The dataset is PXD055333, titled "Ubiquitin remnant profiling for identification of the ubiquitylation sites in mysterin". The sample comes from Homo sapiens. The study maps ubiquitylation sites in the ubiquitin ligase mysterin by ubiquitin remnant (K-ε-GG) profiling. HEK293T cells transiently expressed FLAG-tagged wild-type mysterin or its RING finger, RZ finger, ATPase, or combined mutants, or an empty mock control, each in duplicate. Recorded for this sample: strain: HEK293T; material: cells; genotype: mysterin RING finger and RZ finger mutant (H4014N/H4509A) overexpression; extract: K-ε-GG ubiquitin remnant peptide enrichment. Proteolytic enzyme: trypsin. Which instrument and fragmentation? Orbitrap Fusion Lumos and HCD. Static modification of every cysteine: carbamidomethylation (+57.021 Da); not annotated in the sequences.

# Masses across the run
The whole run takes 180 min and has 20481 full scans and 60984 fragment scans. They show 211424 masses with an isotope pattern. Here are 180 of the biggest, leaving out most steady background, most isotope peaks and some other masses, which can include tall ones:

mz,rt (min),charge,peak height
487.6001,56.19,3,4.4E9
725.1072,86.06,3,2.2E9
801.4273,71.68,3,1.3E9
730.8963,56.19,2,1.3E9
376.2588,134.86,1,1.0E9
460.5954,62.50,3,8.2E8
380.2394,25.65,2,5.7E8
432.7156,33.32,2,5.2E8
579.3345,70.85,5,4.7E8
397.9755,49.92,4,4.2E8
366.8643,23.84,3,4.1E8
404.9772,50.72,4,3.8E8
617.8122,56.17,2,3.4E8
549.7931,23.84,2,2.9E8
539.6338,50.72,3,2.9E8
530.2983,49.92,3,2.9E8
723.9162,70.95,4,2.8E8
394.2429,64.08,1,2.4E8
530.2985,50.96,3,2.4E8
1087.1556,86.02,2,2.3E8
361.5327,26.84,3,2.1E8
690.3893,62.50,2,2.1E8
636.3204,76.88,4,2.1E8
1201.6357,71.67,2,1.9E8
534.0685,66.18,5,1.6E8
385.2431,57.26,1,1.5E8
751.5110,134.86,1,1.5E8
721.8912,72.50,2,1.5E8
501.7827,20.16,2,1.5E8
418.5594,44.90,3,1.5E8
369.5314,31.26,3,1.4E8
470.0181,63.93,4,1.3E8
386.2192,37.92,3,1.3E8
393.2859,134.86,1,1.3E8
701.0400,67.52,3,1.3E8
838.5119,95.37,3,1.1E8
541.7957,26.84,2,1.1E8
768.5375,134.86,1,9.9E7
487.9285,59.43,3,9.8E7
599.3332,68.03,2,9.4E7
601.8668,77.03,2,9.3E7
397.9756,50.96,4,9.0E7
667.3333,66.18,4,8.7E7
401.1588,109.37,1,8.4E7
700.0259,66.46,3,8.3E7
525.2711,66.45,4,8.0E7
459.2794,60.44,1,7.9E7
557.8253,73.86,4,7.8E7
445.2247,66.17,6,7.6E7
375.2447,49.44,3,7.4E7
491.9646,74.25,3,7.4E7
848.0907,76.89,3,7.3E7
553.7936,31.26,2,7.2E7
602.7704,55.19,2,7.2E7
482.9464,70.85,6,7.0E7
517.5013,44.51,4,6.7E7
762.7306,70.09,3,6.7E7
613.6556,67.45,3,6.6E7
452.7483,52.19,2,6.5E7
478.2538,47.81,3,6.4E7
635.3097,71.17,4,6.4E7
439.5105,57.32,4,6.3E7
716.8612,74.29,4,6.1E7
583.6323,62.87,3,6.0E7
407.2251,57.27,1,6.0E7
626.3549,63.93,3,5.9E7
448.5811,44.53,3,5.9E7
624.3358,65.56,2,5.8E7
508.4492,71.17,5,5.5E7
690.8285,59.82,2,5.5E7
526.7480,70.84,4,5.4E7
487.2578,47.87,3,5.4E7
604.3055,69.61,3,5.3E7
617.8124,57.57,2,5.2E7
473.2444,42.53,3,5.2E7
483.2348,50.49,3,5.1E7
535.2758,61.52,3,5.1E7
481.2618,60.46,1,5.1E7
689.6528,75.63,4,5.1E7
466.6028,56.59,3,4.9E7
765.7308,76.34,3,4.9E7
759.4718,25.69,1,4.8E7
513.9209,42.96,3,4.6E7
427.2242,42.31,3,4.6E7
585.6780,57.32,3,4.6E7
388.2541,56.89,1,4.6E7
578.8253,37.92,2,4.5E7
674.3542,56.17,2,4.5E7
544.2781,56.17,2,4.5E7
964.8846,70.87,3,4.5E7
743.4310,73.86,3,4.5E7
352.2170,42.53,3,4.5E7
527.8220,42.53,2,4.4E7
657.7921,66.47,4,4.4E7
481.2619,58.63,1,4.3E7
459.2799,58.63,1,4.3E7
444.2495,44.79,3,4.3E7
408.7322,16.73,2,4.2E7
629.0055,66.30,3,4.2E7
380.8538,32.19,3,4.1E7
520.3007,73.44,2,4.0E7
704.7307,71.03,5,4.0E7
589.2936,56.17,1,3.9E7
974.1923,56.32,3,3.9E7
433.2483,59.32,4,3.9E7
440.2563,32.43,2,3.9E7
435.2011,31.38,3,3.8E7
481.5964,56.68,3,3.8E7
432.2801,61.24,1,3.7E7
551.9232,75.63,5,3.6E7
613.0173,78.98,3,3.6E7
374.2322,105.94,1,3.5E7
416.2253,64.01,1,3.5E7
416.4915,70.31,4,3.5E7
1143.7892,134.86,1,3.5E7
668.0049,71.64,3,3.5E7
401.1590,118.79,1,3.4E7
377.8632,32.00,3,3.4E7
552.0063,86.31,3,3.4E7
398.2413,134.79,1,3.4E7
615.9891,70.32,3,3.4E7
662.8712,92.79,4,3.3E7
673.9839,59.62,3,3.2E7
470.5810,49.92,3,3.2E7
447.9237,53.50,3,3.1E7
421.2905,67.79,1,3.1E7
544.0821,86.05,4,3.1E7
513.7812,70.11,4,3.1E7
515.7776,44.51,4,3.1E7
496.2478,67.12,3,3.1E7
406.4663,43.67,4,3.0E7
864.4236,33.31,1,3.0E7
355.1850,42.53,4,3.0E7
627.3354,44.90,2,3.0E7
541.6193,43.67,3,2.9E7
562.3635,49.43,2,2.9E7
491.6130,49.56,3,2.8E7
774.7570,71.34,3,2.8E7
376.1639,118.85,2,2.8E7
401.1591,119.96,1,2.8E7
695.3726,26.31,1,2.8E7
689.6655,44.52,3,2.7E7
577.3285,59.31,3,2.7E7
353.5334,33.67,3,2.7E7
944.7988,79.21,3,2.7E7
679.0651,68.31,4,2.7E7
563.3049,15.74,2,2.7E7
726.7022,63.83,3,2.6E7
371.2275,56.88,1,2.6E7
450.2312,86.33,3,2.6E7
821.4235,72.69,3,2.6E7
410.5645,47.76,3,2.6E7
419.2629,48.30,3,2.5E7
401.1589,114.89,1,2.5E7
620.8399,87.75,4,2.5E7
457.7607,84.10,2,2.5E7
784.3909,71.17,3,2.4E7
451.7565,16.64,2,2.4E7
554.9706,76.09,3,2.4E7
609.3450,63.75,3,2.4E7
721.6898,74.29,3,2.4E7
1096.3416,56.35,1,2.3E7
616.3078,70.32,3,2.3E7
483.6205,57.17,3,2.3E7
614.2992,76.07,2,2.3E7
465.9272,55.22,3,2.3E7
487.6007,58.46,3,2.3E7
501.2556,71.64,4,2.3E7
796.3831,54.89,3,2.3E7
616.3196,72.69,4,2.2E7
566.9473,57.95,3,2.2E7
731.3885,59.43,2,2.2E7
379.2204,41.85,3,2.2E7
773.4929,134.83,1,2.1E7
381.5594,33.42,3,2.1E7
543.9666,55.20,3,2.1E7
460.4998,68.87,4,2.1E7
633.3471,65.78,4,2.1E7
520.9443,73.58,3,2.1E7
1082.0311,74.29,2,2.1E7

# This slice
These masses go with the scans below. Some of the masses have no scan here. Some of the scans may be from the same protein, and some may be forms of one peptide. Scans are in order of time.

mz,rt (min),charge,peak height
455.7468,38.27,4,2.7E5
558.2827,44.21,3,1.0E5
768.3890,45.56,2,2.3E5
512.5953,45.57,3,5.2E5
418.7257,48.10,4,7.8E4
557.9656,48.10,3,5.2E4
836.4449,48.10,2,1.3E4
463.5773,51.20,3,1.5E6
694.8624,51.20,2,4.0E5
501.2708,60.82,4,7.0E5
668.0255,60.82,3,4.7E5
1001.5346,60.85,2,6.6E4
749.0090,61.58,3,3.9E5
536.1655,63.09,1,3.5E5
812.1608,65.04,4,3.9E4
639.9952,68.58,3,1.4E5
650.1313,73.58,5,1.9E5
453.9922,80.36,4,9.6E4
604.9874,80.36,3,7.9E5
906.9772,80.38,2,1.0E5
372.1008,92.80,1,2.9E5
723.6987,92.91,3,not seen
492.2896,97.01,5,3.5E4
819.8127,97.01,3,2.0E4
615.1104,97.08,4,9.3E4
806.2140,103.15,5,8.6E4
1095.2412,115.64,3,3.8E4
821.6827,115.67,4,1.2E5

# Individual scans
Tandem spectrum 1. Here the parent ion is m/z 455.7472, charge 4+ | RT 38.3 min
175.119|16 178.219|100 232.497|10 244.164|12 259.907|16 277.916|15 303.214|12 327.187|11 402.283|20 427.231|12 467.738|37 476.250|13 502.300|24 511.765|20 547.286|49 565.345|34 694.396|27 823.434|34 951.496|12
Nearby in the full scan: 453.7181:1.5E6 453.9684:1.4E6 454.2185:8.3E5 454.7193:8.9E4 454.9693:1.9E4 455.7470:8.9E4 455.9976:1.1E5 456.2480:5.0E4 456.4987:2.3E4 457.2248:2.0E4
Interpretation: KENLK[GG]AAQEEYVKR, probability 65% / K[GG]ENLKAAQEEYVKR, probability 35%
Matched peaks, taking the likeliest candidate:
mz,ion
547.286,y9^2
467.738,y7-NH3^2
823.434,y6
565.345,y4
694.396,y5
511.765,y8^2
402.283,y3
175.119,y1
476.250,y7^2
303.214,y2
951.496,y7

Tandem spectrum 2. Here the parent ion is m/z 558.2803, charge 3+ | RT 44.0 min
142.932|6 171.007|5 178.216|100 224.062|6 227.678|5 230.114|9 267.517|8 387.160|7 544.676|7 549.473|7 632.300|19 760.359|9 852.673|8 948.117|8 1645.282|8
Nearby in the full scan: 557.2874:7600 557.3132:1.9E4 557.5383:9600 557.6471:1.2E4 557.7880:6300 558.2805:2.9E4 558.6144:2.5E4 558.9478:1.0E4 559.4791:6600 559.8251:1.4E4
Interpretation: TQEK[GG]AQLQDLNDR, probability 90%
Matched peaks:
mz,ion
632.300,y5
230.114,b2
760.359,y6
387.160,y3-NH3

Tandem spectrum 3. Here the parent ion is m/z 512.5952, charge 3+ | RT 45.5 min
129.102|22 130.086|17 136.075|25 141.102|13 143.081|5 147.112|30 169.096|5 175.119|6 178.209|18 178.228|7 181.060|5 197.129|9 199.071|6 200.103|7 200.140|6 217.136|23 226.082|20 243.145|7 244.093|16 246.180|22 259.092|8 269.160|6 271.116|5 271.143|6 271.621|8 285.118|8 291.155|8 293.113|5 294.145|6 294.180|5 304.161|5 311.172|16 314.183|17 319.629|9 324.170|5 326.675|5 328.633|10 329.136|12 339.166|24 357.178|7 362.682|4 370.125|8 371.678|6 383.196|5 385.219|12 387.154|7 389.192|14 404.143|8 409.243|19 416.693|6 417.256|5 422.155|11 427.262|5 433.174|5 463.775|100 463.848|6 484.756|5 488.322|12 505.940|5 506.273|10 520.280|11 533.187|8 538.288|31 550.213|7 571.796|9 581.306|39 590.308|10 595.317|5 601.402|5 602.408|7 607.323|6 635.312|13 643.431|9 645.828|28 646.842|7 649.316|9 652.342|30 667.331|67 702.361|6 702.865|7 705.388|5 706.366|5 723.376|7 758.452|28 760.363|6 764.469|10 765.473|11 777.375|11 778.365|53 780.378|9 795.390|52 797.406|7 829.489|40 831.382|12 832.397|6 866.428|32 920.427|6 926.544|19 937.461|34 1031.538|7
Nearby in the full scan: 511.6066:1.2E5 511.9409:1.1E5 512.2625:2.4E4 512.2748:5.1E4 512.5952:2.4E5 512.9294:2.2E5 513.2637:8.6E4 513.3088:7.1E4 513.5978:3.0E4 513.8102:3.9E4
Interpretation: ENLK[GG]AAQEEYVK, probability 99%
Matched peaks:
mz,ion
667.331,y5
778.365,y6-NH3
795.390,y6
581.306,b4-H2O
937.461,y8
866.428,y7
538.288,y4
652.342,b5-H2O
147.112,y1
136.075,Y immonium
339.166,b3-H2O
246.180,y2
129.102,y1-H2O
226.082,b2-H2O
409.243,y3
314.183,internal-K[GG]A
130.086,y1-NH3
244.093,b2
389.192,y6-H2O^2
385.219,internal-K[GG]AA
777.375,y6-H2O
520.280,y4-H2O
422.155,internal-EEY
590.308,y9^2
649.316,y5-H2O
404.143,internal-EEY-H2O
259.092,internal-EE
291.155,b4-H2O^2
357.178,b3
723.376,b6-H2O
646.842,y10^2
200.103,internal-AQ
387.154,internal-QEE
550.213,internal-QEEY
920.427,y8-NH3
143.081,internal-AA
326.675,b5-H2O^2
293.113,internal-EY
362.682,b6-NH3^2

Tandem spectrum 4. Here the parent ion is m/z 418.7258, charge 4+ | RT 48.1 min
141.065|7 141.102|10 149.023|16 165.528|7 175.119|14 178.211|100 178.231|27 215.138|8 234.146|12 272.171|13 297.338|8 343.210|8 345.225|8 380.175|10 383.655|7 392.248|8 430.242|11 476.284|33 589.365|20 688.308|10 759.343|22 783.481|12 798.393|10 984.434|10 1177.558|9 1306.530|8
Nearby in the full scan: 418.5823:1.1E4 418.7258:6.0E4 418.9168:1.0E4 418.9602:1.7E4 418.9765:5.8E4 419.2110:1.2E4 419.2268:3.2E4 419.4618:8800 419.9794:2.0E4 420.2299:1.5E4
Interpretation: ADDGRPFPQVIK[GG]SK, probability 90%
Matched peaks:
mz,ion
476.284,y3
759.343,b7
589.365,y4
234.146,y2
380.175,b7^2

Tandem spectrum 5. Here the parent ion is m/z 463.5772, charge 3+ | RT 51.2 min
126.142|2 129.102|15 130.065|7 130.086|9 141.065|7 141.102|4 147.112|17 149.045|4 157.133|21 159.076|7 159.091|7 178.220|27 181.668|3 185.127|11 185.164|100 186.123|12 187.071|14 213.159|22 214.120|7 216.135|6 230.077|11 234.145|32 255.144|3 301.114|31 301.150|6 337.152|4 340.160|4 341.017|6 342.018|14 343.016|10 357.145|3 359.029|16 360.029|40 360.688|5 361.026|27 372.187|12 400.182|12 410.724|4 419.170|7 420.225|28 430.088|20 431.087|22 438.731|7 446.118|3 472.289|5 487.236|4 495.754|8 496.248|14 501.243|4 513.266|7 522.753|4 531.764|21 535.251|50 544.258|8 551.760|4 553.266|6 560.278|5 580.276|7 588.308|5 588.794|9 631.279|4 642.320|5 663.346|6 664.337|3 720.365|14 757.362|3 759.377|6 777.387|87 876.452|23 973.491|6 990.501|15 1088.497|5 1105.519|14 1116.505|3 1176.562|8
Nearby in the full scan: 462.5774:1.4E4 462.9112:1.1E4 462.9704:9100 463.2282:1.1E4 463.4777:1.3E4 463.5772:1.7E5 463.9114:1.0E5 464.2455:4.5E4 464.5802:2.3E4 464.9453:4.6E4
Interpretation: VIADNVK[GG]DWSK, probability 99%
Matched peaks:
mz,ion
185.164,a2
777.387,y5
535.251,y4
234.145,y2
301.114,internal-ADN
420.225,y3
876.452,y6
213.159,b2
157.133,internal-IA-CO
147.112,y1
990.501,y7
129.102,y1-H2O
1105.519,y8
187.071,internal-AD
186.123,internal-NV-CO
400.182,internal-ADNV
185.127,internal-IA
230.077,internal-DN
130.086,y1-NH3
1176.562,y9
495.754,y7^2
544.258,y8-H2O^2
159.076,internal-AD-CO
513.266,b5
159.091,W immonium
214.120,internal-NV
438.731,y6^2
580.276,y9-NH3^2
216.135,y2-H2O
553.266,y8^2
759.377,y5-H2O
1088.497,y8-NH3
631.279,internal-K[GG]DWS
487.236,y7-NH3^2

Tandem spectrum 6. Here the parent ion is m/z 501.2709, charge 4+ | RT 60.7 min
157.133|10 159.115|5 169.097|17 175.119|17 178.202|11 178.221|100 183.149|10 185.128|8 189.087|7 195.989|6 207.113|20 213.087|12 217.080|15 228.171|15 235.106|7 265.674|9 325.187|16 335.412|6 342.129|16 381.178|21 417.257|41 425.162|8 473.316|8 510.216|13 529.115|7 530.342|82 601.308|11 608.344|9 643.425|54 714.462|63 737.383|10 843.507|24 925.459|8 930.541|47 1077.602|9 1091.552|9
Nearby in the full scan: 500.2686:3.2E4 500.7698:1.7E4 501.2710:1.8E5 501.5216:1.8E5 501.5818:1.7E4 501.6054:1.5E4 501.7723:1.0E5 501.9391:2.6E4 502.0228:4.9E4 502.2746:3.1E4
Interpretation: VKPAPDETSFSEALLK[GG]R, probability 99%
Matched peaks:
mz,ion
530.342,y3
714.462,y5
643.425,y4
930.541,y7
417.257,y2
843.507,y6
381.178,internal-PAPD
207.113,internal-SF-CO
175.119,y1
169.097,internal-PA
342.129,internal-PDE
228.171,b2
217.080,internal-SE
213.087,internal-PD
157.133,internal-AL-CO
737.383,b7
1077.602,y8
608.344,b6
265.674,y3^2
925.459,b9
185.128,internal-AL
189.087,internal-TS
235.106,internal-SF

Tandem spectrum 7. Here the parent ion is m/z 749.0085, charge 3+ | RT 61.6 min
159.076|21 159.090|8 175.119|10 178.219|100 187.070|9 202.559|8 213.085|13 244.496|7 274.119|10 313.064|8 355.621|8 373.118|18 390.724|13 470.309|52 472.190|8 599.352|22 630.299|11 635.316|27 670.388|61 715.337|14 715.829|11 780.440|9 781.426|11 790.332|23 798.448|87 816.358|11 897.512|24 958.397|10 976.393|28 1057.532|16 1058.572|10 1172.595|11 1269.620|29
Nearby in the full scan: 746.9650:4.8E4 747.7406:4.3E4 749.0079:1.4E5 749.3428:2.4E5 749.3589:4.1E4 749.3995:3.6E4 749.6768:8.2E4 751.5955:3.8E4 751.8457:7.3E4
Interpretation: DAGGK[GG]SWCPDCVQAEPVVR, probability 99%
Matched peaks:
mz,ion
798.448,y7
670.388,y6
470.309,y4
1269.620,y11
976.393,b8
635.316,y11^2
897.512,y8
599.352,y5
159.076,a2
373.118,internal-CPD
1057.532,y9
715.337,y12^2
213.085,internal-PD
390.724,y7-H2O^2
816.358,b7
781.426,y7-NH3
175.119,y1
274.119,internal-SW
958.397,b8-H2O
780.440,y7-H2O
187.070,b2
159.090,W immonium

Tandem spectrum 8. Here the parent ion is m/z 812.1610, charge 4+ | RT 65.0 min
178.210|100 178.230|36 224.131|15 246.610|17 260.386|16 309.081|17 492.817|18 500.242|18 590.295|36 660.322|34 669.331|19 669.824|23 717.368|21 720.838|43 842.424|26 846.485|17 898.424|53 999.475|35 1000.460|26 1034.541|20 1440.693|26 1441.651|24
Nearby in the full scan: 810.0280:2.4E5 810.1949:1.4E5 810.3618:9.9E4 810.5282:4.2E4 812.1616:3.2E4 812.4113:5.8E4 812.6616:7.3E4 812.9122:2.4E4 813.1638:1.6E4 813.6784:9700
Interpretation: ALSDHHIYLEGTLLK[GG]PNMVTPGHACTQK, probability 60% / anything else, probability 40%
Matched peaks:
mz,ion
898.424,y8
720.838,y13^2
590.295,b10^2
999.475,y9
660.322,b12-H2O^2
1440.693,y13
669.331,b12^2
500.242,y9^2

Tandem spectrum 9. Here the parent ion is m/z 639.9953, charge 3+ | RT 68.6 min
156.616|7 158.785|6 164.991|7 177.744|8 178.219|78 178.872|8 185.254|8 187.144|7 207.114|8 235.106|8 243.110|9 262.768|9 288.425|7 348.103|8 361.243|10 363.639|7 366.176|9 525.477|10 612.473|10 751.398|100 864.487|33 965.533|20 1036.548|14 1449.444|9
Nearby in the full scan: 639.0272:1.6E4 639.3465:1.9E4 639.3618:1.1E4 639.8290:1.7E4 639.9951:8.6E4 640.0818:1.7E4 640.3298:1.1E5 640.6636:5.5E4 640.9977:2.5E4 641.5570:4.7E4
Interpretation: FSNQYK[GG]ATIGADFLTK, probability 90%
Matched peaks:
mz,ion
751.398,y7
864.487,y8
965.533,y9
1036.548,y10
361.243,y3
243.110,internal-NQ
235.106,b2
207.114,a2

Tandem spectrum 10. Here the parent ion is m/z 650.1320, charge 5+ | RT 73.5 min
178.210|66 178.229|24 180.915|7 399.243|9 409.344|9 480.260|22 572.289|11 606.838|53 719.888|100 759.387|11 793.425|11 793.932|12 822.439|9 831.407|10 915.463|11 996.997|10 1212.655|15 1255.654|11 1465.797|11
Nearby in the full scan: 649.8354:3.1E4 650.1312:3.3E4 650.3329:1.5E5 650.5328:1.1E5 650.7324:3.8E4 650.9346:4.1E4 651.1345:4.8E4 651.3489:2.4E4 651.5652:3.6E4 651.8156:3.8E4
Interpretation: NALKQETEVELYNEFPEPIK[GG]LDKNDR, probability 35% / NALKQETEVELYNEFPEPIKLDK[GG]NDR, probability 25% / anything else, probability 40%
Matched peaks, taking the likeliest candidate:
mz,ion
719.888,y11^2
606.838,y9^2
480.260,y11^3
1212.655,y9
793.932,y12^2 13C
572.289,y13^3
1255.654,b11
793.425,y12^2
831.407,b14^2

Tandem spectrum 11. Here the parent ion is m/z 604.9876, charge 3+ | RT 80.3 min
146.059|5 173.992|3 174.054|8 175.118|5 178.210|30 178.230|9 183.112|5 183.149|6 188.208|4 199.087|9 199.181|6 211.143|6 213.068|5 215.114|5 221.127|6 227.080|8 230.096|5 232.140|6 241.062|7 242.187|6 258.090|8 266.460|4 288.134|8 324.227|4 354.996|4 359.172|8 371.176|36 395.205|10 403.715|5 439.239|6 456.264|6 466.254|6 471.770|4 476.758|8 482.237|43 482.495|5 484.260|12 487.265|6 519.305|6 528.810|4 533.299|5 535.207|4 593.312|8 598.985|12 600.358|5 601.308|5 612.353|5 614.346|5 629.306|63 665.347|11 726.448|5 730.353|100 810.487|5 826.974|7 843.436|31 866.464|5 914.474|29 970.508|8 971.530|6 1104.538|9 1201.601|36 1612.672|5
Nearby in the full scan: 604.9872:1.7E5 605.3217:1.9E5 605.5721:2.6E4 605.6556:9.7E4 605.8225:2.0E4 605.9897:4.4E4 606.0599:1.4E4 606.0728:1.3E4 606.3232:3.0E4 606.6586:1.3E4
Interpretation: CPLLKPW[Trp->Kynurenin]ALTFSYGR, probability 90%
Matched peaks:
mz,ion
730.353,y6
629.306,y5
482.237,y4
1201.601,y10
371.176,b3
843.436,y7
914.474,y8
484.260,b4
598.985,p-H2O^3
665.347,y11^2
395.205,y3
1104.538,y9
288.134,internal-PW[Trp->Kynurenin]
476.758,b8-H2O^2
970.508,b8
359.172,internal-PW[Trp->Kynurenin]A
258.090,b2
826.974,y14^2
487.265,internal-KPW[Trp->Kynurenin]A
211.143,internal-PL
242.187,internal-LK
232.140,y2
183.149,internal-PL-CO
466.254,b4-H2O
456.264,a4
230.096,a2
601.308,y10^2
612.353,b5
175.118,y1
533.299,b9-H2O^2
215.114,y2-NH3
324.227,internal-PLL

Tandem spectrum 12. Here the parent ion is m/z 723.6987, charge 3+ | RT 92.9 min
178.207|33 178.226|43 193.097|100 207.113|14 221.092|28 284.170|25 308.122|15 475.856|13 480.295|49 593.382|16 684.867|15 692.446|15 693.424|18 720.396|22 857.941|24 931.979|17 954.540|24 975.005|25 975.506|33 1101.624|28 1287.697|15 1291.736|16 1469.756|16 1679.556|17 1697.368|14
Interpretation: GYSFYLAHEFFDVLPVHK, probability 99%
Matched peaks:
mz,ion
193.097,a2
480.295,y4
975.506,y16^2 13C
1101.624,y9
221.092,b2
975.005,y16^2
284.170,y2
857.941,y14^2
954.540,y8
593.382,y5
692.446,y6
308.122,b3

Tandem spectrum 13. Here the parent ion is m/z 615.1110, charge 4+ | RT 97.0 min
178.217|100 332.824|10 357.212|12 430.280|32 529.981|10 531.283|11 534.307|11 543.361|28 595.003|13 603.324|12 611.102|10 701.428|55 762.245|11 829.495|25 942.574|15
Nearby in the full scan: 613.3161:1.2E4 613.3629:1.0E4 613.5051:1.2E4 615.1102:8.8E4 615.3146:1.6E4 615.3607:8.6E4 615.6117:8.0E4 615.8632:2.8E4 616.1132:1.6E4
Interpretation: KLDPELHLDIK[GG]VLQSALAAIR, probability 85% / anything else, probability 15%
Matched peaks:
mz,ion
701.428,y7
430.280,y4
543.361,y5
829.495,y8
942.574,y9
357.212,b3
531.283,b9^2

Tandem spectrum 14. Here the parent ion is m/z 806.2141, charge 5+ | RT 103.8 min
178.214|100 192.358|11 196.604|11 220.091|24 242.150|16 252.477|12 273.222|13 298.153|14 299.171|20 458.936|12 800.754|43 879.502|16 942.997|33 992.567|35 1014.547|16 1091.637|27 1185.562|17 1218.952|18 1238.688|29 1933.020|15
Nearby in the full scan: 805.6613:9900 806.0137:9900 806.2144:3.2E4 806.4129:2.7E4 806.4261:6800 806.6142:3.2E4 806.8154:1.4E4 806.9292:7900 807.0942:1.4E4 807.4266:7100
Interpretation: no reliable match

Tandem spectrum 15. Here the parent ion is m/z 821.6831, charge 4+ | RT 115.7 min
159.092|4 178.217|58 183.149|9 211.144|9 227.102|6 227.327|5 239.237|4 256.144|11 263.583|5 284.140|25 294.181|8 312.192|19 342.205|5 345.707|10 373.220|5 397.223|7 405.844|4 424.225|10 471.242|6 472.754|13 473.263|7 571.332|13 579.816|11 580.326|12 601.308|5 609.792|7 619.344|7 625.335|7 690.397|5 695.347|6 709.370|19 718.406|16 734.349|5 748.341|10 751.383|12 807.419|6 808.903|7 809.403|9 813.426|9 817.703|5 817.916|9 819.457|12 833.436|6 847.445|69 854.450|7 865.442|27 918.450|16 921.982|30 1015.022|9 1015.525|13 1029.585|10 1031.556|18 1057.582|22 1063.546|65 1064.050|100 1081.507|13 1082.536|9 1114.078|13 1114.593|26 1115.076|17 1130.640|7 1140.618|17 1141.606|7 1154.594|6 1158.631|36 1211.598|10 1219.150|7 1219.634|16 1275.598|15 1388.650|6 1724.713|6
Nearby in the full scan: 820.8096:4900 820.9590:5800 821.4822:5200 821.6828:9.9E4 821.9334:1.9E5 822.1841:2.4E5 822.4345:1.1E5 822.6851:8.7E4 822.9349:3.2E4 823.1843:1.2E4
Interpretation: IRFPGFEPLTPWILDLLGHYAVM[Oxidation]NNPTR, probability 99%
Matched peaks:
mz,ion
1064.050,y18^2 13C
847.445,b7
1063.546,y18^2
1158.631,b10
921.982,y16^2
865.442,y15^2
284.140,internal-PW
1057.582,b9
709.370,y18^3
312.192,internal-PLT
1031.556,y18-CH4SO^2
1140.618,b10-H2O
718.406,b6
918.450,y8
1275.598,y11
1081.507,y9
571.332,b5
1114.078,y19^2
1015.525,y17^2 13C
472.754,b8^2
751.383,y13^2
819.457,a7
256.144,internal-PW-CO
579.816,b10^2
1029.585,a9
1211.598,y11-CH4SO
748.341,y6
424.225,b7^2
183.149,internal-PL-CO
1015.022,y17^2
809.403,y14^2 13C
211.144,internal-PL
294.181,internal-PLT-H2O
808.903,y14^2
397.223,internal-PWI
1130.640,a10
625.335,internal-PWILD
854.450,y8-CH4SO
619.344,b11-H2O^2
1141.606,b10-NH3
1219.150,b21^2
609.792,y10^2
833.436,y15-CH4SO^2
227.102,internal-EP
342.205,internal-ILD
601.308,y5
373.220,y3
159.092,W immonium

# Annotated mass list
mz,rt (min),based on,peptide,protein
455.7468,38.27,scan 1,KENLK[GG]AAQEEYVKR (site uncertain),ALDOA
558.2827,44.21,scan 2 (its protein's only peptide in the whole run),TQEK[GG]AQLQDLNDR,NEFL (rests on one peptide)
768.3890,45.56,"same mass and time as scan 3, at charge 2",ENLK[GG]AAQEEYVK,ALDOA
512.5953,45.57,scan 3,ENLK[GG]AAQEEYVK,ALDOA
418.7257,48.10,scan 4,ADDGRPFPQVIK[GG]SK,ALDOA
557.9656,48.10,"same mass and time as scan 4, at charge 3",ADDGRPFPQVIK[GG]SK,ALDOA
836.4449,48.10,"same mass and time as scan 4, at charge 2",ADDGRPFPQVIK[GG]SK,ALDOA
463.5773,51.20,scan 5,VIADNVK[GG]DWSK,TPI1
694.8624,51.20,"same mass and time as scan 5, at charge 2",VIADNVK[GG]DWSK,TPI1
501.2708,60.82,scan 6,VKPAPDETSFSEALLK[GG]R,ILF2
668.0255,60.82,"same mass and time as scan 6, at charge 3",VKPAPDETSFSEALLK[GG]R,ILF2
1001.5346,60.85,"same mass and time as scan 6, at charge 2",VKPAPDETSFSEALLK[GG]R,ILF2
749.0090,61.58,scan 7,DAGGK[GG]SWCPDCVQAEPVVR,TXNDC17
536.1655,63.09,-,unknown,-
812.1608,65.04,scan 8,ALSDHHIYLEGTLLK[GG]PNMVTPGHACTQK (uncertain),"ALDOA, if the peptide is right"
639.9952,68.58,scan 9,FSNQYK[GG]ATIGADFLTK,RAB7A
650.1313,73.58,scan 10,NALKQETEVELYNEFPEPIK[GG]LDKNDR (only a guess),"RAB7A, if the peptide is right"
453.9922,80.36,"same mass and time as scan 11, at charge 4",CPLLKPW[Trp->Kynurenin]ALTFSYGR,ALDOA
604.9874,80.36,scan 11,CPLLKPW[Trp->Kynurenin]ALTFSYGR,ALDOA
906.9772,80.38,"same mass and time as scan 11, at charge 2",CPLLKPW[Trp->Kynurenin]ALTFSYGR,ALDOA
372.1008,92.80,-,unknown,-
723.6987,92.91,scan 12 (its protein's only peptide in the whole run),GYSFYLAHEFFDVLPVHK,NDUFAF7 (rests on one peptide)
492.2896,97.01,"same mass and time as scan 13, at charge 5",KLDPELHLDIK[GG]VLQSALAAIR,ILF2
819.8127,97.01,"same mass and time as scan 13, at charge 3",KLDPELHLDIK[GG]VLQSALAAIR,ILF2
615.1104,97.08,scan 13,KLDPELHLDIK[GG]VLQSALAAIR,ILF2
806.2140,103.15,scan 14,unknown,-
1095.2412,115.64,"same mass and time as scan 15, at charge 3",IRFPGFEPLTPWILDLLGHYAVM[Oxidation]NNPTR,ILF2
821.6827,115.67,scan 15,IRFPGFEPLTPWILDLLGHYAVM[Oxidation]NNPTR,ILF2

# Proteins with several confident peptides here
- Scans 1, 3, 4 and 11: 4 peptides of Fructose-bisphosphate aldolase A (ALDOA, P04075). These scans cover residues 88-101, 290-304 and 318-331 of its 364 residues. Scan 8 may belong here too.
- Scans 6, 13 and 15: 3 peptides of Interleukin enhancer-binding factor 2 (ILF2, Q12905). These scans cover residues 44-60, 186-206 and 232-259 of its 390 residues.